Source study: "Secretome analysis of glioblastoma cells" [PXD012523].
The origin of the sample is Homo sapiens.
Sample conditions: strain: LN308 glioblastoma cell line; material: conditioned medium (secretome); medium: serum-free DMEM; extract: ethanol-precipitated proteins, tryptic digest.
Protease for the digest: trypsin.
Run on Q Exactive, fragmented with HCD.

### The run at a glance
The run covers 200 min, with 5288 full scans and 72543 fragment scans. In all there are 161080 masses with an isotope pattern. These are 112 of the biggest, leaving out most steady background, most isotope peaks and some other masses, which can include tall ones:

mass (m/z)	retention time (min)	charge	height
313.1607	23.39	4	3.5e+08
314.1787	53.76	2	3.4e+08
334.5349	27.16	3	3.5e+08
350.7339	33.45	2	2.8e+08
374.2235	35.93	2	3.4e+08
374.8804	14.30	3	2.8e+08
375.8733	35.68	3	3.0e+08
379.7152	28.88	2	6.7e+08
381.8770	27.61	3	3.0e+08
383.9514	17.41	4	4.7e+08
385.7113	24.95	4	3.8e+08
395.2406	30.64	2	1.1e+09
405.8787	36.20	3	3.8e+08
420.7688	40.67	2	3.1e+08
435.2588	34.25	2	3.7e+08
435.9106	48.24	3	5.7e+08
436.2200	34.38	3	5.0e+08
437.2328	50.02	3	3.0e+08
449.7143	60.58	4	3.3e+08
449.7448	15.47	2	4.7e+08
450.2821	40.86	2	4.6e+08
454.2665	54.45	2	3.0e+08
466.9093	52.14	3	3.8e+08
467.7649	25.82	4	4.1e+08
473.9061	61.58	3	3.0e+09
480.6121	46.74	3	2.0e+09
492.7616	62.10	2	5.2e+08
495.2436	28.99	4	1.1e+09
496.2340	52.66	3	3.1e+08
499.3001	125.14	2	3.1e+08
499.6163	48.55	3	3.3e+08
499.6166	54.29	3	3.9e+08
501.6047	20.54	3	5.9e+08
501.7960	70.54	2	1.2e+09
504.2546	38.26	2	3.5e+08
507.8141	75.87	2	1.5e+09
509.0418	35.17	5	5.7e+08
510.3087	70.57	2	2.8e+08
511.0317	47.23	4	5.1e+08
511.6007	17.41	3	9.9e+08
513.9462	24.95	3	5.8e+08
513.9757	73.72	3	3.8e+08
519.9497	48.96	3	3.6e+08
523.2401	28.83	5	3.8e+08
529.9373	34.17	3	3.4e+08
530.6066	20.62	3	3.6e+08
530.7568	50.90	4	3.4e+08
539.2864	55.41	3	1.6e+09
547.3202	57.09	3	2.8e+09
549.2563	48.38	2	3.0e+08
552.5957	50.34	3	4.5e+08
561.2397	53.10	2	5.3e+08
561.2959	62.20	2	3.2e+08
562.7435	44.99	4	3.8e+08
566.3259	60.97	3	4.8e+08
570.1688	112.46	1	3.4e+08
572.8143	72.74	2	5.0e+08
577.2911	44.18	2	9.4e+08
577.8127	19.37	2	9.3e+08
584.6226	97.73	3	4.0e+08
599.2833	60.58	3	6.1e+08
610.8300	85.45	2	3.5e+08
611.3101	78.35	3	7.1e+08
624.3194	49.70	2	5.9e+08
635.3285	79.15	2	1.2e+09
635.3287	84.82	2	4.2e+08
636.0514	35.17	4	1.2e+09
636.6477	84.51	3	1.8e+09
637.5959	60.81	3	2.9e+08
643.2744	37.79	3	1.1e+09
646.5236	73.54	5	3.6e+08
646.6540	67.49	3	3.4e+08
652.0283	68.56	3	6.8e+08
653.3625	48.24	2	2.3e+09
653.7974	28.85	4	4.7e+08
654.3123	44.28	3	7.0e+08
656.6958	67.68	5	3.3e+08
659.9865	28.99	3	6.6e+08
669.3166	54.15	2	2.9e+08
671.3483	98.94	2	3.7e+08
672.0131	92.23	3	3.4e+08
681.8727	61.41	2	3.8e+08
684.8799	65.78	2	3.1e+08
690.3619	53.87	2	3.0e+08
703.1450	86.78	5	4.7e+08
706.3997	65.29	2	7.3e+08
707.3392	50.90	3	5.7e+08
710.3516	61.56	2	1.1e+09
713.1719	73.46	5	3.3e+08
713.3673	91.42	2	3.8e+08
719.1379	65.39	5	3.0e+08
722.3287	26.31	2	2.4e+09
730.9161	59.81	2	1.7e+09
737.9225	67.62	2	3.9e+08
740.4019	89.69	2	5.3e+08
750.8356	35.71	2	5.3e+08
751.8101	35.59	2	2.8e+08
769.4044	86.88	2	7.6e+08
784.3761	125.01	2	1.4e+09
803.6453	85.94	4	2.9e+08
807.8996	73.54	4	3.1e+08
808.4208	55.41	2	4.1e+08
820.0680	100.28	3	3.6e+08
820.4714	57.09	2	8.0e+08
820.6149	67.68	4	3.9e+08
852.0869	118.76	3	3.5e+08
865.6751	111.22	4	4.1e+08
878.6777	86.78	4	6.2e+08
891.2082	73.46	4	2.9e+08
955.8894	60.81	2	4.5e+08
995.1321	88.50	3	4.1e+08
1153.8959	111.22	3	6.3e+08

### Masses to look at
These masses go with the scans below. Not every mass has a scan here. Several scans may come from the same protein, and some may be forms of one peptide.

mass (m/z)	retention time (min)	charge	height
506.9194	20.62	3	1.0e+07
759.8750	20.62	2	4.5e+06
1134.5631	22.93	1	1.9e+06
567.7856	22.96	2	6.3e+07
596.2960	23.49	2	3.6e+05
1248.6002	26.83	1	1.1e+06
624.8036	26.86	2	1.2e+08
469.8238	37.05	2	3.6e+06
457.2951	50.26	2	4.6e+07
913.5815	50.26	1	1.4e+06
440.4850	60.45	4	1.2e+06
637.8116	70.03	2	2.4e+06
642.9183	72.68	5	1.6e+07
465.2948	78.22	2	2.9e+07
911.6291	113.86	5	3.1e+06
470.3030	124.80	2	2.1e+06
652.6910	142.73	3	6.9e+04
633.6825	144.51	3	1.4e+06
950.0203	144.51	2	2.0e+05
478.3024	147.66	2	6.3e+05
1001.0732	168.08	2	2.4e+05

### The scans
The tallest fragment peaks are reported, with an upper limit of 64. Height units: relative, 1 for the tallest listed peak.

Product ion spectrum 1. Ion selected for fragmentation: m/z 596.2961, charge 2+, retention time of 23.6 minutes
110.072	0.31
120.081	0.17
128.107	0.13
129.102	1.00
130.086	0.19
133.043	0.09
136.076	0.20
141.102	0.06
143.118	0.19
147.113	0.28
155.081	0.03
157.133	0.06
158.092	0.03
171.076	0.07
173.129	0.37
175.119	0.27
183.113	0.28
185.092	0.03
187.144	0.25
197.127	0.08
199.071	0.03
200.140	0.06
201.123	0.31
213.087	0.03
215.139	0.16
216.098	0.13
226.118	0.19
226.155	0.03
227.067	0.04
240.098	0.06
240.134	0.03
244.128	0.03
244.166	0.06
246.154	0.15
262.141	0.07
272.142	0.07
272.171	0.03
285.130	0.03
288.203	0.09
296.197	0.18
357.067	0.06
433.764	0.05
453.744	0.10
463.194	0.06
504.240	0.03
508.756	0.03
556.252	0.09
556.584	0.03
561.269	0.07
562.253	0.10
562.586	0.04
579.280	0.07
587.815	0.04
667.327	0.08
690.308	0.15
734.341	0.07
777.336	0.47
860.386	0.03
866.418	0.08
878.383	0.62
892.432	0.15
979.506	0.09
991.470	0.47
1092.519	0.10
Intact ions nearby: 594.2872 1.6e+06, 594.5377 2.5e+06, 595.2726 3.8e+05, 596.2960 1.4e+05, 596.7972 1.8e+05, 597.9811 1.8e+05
Sequences that fit: {"VTLTSEE[Carbamidomethyl]EAR": 0.25, "VTLTSEEE[Carbamidomethyl]AR": 0.25, "VTLTSE[Carbamidomethyl]EEAR": 0.20}
The peaks do not settle the modification site.
Fragment ions, assuming the first:
158.092 y1-NH3+
173.129 a2+
175.119 y1+
183.113 b2-H2O+
201.123 b2+
246.154 y2+
296.197 b3-H2O+
561.269 y4+
690.308 y5+
777.336 y6+
860.386 y7-H2O+
878.383 y7+
991.470 y8+
1092.519 y9+

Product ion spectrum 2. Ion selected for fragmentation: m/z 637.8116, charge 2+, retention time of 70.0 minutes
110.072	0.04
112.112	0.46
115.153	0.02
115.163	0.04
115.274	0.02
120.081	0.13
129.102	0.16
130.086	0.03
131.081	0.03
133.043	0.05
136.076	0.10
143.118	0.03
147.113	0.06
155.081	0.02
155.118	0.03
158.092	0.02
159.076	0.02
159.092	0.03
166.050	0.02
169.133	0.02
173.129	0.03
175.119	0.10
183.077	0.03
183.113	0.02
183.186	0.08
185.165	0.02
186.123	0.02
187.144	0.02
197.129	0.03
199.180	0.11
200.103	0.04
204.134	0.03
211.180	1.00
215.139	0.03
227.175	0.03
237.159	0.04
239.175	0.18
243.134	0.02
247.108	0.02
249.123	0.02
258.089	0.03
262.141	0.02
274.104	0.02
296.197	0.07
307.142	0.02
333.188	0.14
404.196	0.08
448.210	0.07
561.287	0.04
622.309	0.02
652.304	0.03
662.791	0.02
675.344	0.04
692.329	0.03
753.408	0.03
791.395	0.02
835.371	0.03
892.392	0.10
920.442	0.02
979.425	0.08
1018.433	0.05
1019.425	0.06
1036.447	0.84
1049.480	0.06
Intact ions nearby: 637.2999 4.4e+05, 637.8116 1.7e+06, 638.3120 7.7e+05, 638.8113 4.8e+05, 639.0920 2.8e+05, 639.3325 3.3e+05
Sequences that fit: {"[Delta:H(2)C(2)]-VIGSGC[Carbamidomethyl]NLDSAR": 0.75}
Fragment ions:
131.081 int SA-CO
133.043 imm(C(cam))
158.092 y1-NH3+
159.076 int SA
175.119 y1+
211.180 a2+
239.175 b2+
274.104 int DSA
296.197 b3+
333.188 y3+
448.210 y4+
675.344 y6+
835.371 y7+
892.392 y8+
979.425 y9+
1018.433 y10-H2O+
1019.425 y10-NH3+
1036.447 y10+

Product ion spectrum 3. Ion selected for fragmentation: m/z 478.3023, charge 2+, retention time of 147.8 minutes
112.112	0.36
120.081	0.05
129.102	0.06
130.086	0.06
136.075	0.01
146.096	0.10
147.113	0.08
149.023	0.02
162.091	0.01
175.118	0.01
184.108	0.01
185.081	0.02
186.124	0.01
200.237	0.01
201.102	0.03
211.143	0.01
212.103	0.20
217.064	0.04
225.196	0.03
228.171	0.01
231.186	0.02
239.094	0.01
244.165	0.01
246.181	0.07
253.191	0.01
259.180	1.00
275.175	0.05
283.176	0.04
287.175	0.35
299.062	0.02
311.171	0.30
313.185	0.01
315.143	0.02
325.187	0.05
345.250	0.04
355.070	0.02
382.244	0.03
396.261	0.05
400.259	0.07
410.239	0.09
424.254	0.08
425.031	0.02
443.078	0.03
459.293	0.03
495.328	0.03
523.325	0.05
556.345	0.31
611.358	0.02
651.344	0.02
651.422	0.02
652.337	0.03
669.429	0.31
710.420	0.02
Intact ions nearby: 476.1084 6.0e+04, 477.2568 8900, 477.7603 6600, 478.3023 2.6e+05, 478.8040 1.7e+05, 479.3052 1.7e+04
Sequences that fit: {"[Delta:H(2)C(2)]-FIIPNVVK": 0.80}
Fragment ions:
120.081 imm(F)
129.102 y1-H2O+
130.086 y1-NH3+
146.096 a1+
147.113 y1+
184.108 int PN-CO
211.143 int IP
212.103 int PN
228.171 y2-H2O+
246.181 y2+
259.180 a2+
287.175 b2+
311.171 int PNV
313.185 int NVV
325.187 int IPN
345.250 y3+
400.259 b3+
410.239 int PNVV
424.254 int IPNV
459.293 y4+
556.345 y5+
611.358 b5+
669.429 y6+
710.420 b6+

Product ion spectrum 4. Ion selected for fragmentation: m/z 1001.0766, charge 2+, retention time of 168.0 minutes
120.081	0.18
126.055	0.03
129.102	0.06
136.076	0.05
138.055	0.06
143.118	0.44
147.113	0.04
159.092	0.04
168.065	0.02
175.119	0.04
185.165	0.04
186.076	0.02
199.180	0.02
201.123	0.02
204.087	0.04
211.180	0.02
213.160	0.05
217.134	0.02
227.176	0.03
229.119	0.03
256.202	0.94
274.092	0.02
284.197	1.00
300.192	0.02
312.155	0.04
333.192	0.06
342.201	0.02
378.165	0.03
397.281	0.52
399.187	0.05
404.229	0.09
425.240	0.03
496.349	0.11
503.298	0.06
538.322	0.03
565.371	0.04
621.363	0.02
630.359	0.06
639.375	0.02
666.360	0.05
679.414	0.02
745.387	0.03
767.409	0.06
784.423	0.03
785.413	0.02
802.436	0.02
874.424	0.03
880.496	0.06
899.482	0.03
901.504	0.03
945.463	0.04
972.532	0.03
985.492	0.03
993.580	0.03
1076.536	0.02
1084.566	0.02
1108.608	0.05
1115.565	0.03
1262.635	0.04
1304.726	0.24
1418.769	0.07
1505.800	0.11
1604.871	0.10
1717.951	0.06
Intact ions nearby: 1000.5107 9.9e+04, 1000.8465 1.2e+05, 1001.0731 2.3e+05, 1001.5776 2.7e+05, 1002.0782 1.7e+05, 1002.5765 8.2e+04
Sequences that fit: {"[Carbamidomethyl]-LLIVSNPVDILTYVAWK": 0.70}
Fragment ions:
129.102 y1-H2O+
136.076 imm(Y)
143.118 a1+
147.113 y1+
159.092 imm(W)
185.165 int IV-CO
199.180 int LI-CO
201.123 int DI-CO
213.160 int IV
227.176 int LI
229.119 int DI
256.202 a2+
284.197 b2+
300.192 int IVS
312.155 int PVD
333.192 y2+
342.201 int DIL
397.281 b3+
404.229 y3+
425.240 int PVDI
496.349 b4+
503.298 y4+
538.322 int PVDIL
565.371 b5-H2O+
639.375 int PVDILT
666.360 y5+
679.414 b6-H2O+
767.409 y6+
880.496 y7+
993.580 y8+
1108.608 y9+
1304.726 y11+
1418.769 y12+
1505.800 y13+
1604.871 y14+
1717.951 y15+

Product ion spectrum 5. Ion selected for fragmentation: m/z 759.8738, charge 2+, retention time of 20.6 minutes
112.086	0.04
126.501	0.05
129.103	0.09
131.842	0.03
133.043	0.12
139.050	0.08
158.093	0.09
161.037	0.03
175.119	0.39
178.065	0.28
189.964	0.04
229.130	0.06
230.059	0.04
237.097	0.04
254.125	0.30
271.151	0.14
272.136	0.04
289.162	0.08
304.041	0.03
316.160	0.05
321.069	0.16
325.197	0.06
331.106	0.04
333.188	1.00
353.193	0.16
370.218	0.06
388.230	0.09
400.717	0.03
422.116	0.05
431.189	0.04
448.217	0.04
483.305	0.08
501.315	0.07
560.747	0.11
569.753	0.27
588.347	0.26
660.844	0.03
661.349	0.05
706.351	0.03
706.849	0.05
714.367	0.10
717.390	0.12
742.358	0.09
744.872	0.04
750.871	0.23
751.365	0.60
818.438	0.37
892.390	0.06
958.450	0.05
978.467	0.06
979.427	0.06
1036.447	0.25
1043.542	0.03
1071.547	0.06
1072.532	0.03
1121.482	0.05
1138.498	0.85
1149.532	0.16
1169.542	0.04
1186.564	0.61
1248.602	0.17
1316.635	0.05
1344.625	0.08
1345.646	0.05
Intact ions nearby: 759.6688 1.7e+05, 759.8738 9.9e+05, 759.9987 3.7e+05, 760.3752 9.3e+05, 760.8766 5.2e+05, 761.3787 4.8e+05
Sequences that fit: {"NRVIGSGC[Carbamidomethyl]NLDSAR": 0.99}
Fragment ions:
112.086 imm(R-NH3)
133.043 imm(C(cam))
158.093 y1-NH3+
175.119 y1+
229.130 y2-NH3+
254.125 b2-NH3+
271.151 b2+
316.160 y3-NH3+
333.188 y3+
353.193 b3-NH3+
370.218 b3+
431.189 y4-NH3+
448.217 y4+
483.305 b4+
750.871 precursor-H2O++
751.365 precursor-NH3++
892.390 y8+
958.450 b9+
979.427 y9+
1036.447 y10+
1043.542 a10+
1071.547 b10+
1149.532 y11+
1169.542 b11-NH3+
1186.564 b11+
1248.602 y12+
1316.635 a13+
1344.625 b13+

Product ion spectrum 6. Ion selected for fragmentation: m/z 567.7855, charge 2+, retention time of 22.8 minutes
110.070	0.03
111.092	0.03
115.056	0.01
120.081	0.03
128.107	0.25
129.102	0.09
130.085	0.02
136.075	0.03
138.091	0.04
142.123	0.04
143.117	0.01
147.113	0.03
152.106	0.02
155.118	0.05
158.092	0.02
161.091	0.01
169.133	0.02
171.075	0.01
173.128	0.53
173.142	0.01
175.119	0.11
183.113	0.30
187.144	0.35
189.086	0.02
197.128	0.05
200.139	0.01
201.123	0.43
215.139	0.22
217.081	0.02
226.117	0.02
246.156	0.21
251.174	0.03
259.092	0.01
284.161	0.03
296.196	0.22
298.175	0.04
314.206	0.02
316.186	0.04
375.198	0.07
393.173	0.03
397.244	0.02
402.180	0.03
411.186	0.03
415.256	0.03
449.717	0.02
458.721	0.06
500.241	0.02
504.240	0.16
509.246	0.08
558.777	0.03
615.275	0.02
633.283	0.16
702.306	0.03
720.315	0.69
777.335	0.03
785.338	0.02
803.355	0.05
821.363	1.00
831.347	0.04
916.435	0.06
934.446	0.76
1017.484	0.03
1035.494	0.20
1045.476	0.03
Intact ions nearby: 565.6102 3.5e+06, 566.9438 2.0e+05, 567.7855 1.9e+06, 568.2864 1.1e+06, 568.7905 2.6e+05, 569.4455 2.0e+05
Sequences that fit: {"VTLTSEEEAR": 0.99}
Fragment ions:
158.092 y1-NH3+
161.091 int TS-CO
171.075 int TS-H2O
173.128 a2+
175.119 y1+
183.113 b2-H2O+
187.144 int TL-CO
189.086 int TS
197.128 int TL-H2O
201.123 b2+
215.139 int TL
217.081 int SE
246.156 y2+
259.092 int EE
296.196 b3-H2O+
298.175 int TLT-H2O
314.206 b3+
316.186 int TLT
375.198 y3+
397.244 b4-H2O+
402.180 y7-H2O++
411.186 y7++
415.256 b4+
458.721 y8-H2O++
504.240 y4+
509.246 y9-H2O++
558.777 precursor-H2O++
615.275 y5-H2O+
633.283 y5+
702.306 y6-H2O+
720.315 y6+
803.355 y7-H2O+
821.363 y7+
916.435 y8-H2O+
934.446 y8+
1017.484 y9-H2O+
1035.494 y9+

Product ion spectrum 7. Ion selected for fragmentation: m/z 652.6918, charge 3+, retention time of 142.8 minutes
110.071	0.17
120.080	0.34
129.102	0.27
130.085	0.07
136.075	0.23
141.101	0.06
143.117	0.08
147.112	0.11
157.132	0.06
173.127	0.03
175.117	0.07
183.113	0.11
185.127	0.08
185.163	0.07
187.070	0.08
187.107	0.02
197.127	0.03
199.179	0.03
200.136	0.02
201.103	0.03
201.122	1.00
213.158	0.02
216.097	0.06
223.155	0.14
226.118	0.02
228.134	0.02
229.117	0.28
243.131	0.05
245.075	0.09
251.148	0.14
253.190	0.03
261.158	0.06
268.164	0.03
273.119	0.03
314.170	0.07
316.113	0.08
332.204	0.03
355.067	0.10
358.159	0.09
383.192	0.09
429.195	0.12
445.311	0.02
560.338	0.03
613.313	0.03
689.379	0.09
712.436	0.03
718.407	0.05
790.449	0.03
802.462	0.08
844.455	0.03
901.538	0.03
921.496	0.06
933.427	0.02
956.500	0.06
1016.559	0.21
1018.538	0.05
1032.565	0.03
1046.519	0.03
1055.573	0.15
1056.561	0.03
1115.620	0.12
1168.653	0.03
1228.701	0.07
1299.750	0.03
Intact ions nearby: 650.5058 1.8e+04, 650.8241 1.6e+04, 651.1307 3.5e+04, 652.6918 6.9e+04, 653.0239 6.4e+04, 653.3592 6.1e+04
Sequences that fit: {"DLADELALVDVIEDK[Carbamidomethyl]LK": 0.70}
Fragment ions:
129.102 y1-H2O+
130.085 y1-NH3+
147.112 y1+
201.122 a2+
229.117 b2+
314.170 int ELA
316.113 int ADE
358.159 int DEL
429.195 int LADE
445.311 y3+
560.338 y4+
689.379 y5+
802.462 y6+
901.538 y7+
1016.559 y8+
1115.620 y9+
1228.701 y10+
1299.750 y11+

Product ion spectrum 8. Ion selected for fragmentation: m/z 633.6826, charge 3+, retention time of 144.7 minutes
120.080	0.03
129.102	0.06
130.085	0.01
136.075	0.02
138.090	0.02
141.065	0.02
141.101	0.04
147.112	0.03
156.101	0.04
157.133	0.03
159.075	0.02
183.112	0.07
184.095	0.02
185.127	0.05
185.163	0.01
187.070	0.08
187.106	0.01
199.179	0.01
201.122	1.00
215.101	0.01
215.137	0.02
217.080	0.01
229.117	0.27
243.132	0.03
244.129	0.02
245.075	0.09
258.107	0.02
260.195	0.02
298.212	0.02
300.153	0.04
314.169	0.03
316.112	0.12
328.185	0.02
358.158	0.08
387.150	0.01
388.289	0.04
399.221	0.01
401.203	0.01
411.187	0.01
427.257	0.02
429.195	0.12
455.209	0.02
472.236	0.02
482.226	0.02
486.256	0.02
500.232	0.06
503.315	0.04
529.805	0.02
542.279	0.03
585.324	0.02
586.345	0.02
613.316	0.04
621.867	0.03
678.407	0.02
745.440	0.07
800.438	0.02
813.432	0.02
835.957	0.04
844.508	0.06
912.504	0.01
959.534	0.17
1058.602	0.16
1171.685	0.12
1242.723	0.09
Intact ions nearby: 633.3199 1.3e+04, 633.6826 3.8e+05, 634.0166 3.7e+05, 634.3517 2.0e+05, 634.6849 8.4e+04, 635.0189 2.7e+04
Sequences that fit: {"DLADELALVDVIEDKLK": 0.98}
Fragment ions:
129.102 y1-H2O+
130.085 y1-NH3+
147.112 y1+
157.133 int LA-CO
159.075 int AD-CO
185.127 int LA
187.070 int AD
187.106 int VD-CO
201.122 a2+
215.101 int VD
215.137 int EL-CO
217.080 int DE-CO
229.117 b2+
243.132 int EL
244.129 int DK
245.075 int DE
260.195 y2+
298.212 int LAL
300.153 b3+
314.169 int ELA
316.112 int ADE
328.185 int LVD
358.158 int DEL
388.289 y3+
399.221 int ALVD
429.195 int LADE
486.256 int IEDK
503.315 y4+
529.805 y9++
586.345 y10++
621.867 y11++
678.407 y12++
745.440 y6+
800.438 y14++
835.957 y15++
844.508 y7+
959.534 y8+
1058.602 y9+
1171.685 y10+
1242.723 y11+

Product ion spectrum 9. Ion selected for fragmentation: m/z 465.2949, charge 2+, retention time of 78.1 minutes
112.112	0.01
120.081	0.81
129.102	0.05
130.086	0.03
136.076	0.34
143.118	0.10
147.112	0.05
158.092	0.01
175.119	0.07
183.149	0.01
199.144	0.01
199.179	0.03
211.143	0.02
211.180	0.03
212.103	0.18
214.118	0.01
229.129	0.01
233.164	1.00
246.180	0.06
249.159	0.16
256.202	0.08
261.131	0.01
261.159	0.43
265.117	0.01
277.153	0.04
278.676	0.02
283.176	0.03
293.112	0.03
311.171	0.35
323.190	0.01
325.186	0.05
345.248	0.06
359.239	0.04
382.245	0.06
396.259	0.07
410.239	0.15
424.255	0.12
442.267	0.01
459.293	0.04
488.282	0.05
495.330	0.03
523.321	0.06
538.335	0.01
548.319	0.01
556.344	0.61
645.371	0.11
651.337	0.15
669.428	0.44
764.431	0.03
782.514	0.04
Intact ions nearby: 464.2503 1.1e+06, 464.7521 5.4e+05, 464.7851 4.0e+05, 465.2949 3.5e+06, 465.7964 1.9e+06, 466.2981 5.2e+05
Sequences that fit: {"FIIPNVVK": 0.99}
Fragment ions:
120.081 imm(F)
129.102 y1-H2O+
130.086 y1-NH3+
147.112 y1+
183.149 int IP-CO
199.144 int VV
211.143 int IP
212.103 int PN
214.118 int NV
233.164 a2+
246.180 y2+
261.159 b2+
278.676 y5++
311.171 int PNV
325.186 int IPN
345.248 y3+
410.239 int PNVV
424.255 int IPNV
442.267 y4-NH3+
459.293 y4+
556.344 y5+
669.428 y6+
782.514 y7+

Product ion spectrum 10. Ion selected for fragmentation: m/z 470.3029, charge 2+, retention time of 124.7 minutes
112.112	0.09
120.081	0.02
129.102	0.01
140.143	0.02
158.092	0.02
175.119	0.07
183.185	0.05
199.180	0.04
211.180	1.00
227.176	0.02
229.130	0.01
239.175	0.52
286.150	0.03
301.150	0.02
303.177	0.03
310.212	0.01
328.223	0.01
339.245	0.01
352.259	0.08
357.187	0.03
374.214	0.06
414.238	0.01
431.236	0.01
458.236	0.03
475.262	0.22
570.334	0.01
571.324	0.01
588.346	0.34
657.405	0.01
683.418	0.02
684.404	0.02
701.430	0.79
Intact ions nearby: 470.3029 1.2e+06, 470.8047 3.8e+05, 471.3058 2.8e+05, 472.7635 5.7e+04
Sequences that fit: {"[Delta:H(2)C(2)]-LVIITAGAR": 0.85}
Fragment ions:
112.112 a1+
158.092 y1-NH3+
175.119 y1+
199.180 int II-CO
211.180 a2+
227.176 int II
229.130 y2-NH3+
239.175 b2+
286.150 y3-NH3+
301.150 int TAGA
303.177 y3+
310.212 int IIT-H2O
328.223 int IIT
352.259 b3+
357.187 y4-NH3+
374.214 y4+
458.236 y5-NH3+
475.262 y5+
570.334 y6-H2O+
571.324 y6-NH3+
588.346 y6+
683.418 y7-H2O+
684.404 y7-NH3+
701.430 y7+

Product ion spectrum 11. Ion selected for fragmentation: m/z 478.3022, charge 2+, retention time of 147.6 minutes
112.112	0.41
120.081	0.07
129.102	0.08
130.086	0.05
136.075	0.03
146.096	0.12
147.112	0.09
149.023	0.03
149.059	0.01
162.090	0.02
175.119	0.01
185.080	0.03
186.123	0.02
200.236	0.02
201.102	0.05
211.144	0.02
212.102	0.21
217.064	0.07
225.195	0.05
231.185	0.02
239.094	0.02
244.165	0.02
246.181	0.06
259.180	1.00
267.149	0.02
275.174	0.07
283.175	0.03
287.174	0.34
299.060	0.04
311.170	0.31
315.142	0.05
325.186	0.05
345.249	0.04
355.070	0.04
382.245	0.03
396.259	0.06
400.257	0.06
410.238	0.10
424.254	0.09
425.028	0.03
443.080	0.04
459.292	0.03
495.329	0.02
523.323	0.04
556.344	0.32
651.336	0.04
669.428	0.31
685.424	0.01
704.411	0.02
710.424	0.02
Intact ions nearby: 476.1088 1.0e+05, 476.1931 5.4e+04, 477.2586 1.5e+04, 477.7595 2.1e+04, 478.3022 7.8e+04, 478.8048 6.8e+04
Against scan 9, the neutral mass is about 26.01 Da heavier. The peaks in common include scan 9's y1+, y2+, y3+, y4+, y5+ and y6+. Shifted by that mass: that scan's b2+ to 287.174.
Sequences that fit: {"[Delta:H(2)C(2)]-FIIPNVVK": 0.80}
Fragment ions:
120.081 imm(F)
129.102 y1-H2O+
130.086 y1-NH3+
146.096 a1+
147.112 y1+
211.144 int IP
212.102 int PN
246.181 y2+
259.180 a2+
287.174 b2+
311.170 int PNV
325.186 int IPN
345.249 y3+
382.245 b3-H2O+
400.257 b3+
410.238 int PNVV
424.254 int IPNV
459.292 y4+
556.344 y5+
669.428 y6+
710.424 b6+

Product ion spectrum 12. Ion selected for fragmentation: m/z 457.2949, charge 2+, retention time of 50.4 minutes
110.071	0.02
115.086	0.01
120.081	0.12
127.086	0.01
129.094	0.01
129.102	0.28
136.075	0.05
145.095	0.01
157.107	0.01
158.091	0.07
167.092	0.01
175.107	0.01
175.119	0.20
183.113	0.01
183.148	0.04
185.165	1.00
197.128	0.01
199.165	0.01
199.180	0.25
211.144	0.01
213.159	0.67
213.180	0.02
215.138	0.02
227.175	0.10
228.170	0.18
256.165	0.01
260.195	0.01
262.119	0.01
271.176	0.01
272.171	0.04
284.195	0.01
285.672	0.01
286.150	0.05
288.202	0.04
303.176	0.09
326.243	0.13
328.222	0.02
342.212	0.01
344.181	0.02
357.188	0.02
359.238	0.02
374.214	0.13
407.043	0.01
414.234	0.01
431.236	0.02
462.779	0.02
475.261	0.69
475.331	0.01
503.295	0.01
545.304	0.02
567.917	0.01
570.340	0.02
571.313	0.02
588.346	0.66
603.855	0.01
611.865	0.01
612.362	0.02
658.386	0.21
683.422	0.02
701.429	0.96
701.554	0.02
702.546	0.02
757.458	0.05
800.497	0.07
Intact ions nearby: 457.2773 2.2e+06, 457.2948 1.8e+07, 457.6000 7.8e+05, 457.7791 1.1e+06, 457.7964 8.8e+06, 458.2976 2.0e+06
Relative to scan 10, the neutral mass is about 26.02 Da lighter. Shared peaks include scan 10's y1+, y3+, y4+, y5+, y6+ and y7+. Moved by the same mass: scan 10's b2+ to 213.159, b3+ to 326.243.
Sequences that fit: {"LVIITAGAR": 0.99}
Fragment ions:
157.107 y1-H2O+
158.091 y1-NH3+
175.119 y1+
185.165 a2+
197.128 int IT-H2O
199.180 int II-CO
213.159 b2+
215.138 int IT
227.175 int II
285.672 y6-H2O++
286.150 y3-NH3+
303.176 y3+
326.243 b3+
328.222 int IIT
342.212 y7-H2O++
357.188 y4-NH3+
374.214 y4+
475.261 y5+
570.340 y6-H2O+
571.313 y6-NH3+
588.346 y6+
683.422 y7-H2O+
701.429 y7+
800.497 y8+

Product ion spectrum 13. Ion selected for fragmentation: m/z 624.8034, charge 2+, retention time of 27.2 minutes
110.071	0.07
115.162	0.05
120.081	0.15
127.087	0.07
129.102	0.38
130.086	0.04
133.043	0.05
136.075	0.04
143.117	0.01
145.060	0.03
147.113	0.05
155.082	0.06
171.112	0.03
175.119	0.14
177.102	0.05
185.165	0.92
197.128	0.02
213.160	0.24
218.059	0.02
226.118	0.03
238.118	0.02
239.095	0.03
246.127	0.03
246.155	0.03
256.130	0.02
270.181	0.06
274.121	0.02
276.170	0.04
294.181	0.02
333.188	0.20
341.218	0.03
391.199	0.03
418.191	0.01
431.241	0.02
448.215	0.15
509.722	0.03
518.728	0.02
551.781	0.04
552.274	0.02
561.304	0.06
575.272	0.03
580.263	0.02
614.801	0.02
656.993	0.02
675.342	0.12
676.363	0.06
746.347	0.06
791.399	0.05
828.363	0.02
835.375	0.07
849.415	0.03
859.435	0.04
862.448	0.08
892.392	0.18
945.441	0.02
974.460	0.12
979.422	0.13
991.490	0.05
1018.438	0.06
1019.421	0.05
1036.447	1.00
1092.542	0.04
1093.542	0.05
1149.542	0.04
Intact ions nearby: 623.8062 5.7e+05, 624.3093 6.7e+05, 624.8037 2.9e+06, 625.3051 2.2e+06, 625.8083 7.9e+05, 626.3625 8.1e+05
Against scan 5, this peptide measures about 270.14 Da lighter. The peaks in common include scan 5's y1+, y3+, y4+, y8+, y9+, y10+ and y11+. Moved by the same mass: scan 5's b4+ to 213.160 (b2+ here).
Sequences that fit: {"VIGSGC[Carbamidomethyl]NLDSAR": 0.99}
Fragment ions:
133.043 imm(C(cam))
143.117 int IG-CO
145.060 int GS
171.112 int IG
175.119 y1+
185.165 a2+
213.160 b2+
218.059 int GC[Carbamidomethyl]
246.155 y2+
270.181 b3+
333.188 y3+
418.191 y7++
448.215 y4+
509.722 y10-H2O++
518.728 y10++
561.304 y5+
575.272 y11++
675.342 y6+
835.375 y7+
892.392 y8+
979.422 y9+
1018.438 y10-H2O+
1019.421 y10-NH3+
1036.447 y10+
1149.542 y11+

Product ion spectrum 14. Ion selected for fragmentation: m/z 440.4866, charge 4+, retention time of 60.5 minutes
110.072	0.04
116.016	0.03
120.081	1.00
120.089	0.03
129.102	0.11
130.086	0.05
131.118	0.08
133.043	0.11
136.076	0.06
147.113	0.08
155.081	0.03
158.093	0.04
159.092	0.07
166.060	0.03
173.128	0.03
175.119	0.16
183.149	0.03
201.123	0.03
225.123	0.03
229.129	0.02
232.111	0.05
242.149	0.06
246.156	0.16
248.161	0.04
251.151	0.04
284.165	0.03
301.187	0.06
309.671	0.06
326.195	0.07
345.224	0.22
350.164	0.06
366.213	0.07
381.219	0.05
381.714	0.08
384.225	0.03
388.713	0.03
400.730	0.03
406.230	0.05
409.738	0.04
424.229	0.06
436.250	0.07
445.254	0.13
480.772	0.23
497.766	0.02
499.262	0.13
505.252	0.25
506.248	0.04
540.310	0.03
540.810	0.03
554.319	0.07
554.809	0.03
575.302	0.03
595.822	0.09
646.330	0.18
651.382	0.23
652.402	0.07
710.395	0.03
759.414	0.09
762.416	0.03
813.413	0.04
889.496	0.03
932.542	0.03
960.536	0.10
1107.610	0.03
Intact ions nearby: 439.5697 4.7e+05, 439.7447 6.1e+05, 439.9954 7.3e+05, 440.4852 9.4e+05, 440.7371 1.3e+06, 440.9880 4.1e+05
Sequences that fit: {"IHLRNPSAAFFC[Carbamidomethyl]VAR": 0.99}
Fragment ions:
110.072 imm(H)
120.081 imm(F)
133.043 imm(C(cam))
158.093 y1-NH3+
175.119 y1+
229.129 y2-NH3+
246.156 y2+
251.151 b2+
345.224 y3+
400.730 b7-H2O++
409.738 b7++
436.250 b8-H2O++
445.254 b8++
480.772 b9++
505.252 y4+
889.496 b8+
932.542 a9+
960.536 b9+
1107.610 b10+

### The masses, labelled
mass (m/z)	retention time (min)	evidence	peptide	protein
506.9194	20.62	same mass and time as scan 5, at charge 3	NRVIGSGC[Carbamidomethyl]NLDSAR	LDHA (or a close relative)
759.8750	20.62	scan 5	NRVIGSGC[Carbamidomethyl]NLDSAR	LDHA (or a close relative)
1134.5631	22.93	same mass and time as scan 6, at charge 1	VTLTSEEEAR	LDHA
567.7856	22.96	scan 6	VTLTSEEEAR	LDHA
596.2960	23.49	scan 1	VTLTSEE[Carbamidomethyl]EAR (only a guess)	LDHA, if the peptide is right
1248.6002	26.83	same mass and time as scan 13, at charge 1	VIGSGC[Carbamidomethyl]NLDSAR	LDHA (or a close relative)
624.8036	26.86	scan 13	VIGSGC[Carbamidomethyl]NLDSAR	LDHA (or a close relative)
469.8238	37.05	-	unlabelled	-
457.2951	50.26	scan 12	LVIITAGAR	LDHA (or a close relative)
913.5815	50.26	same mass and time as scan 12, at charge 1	LVIITAGAR	LDHA (or a close relative)
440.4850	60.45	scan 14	IHLRNPSAAFFC[Carbamidomethyl]VAR	GGCT
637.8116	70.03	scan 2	[Delta:H(2)C(2)]-VIGSGC[Carbamidomethyl]NLDSAR (uncertain)	LDHA (or a close relative), if the peptide is right
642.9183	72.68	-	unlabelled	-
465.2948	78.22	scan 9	FIIPNVVK	LDHA
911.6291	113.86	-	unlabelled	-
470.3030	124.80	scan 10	[Delta:H(2)C(2)]-LVIITAGAR	LDHA (or a close relative)
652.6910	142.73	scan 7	DLADELALVDVIEDK[Carbamidomethyl]LK (uncertain)	LDHA, if the peptide is right
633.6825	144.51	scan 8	DLADELALVDVIEDKLK	LDHA
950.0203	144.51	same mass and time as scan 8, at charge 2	DLADELALVDVIEDKLK	LDHA
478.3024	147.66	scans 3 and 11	[Delta:H(2)C(2)]-FIIPNVVK (uncertain)	LDHA, if the peptide is right
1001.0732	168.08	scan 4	[Carbamidomethyl]-LLIVSNPVDILTYVAWK (uncertain)	LDHA (or a close relative), if the peptide is right

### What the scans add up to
- Scans 5, 6, 8, 9, 10, 12 and 13: 6 peptides of L-lactate dehydrogenase A chain (LDHA, P00338). These scans cover residues 43-59, 91-99, 119-126, 156-169 and 306-315 of its 332 residues. 3 of the peptides could also come from a close relative. Scans 1, 2, 3, 4, 7 and 11 may belong here too.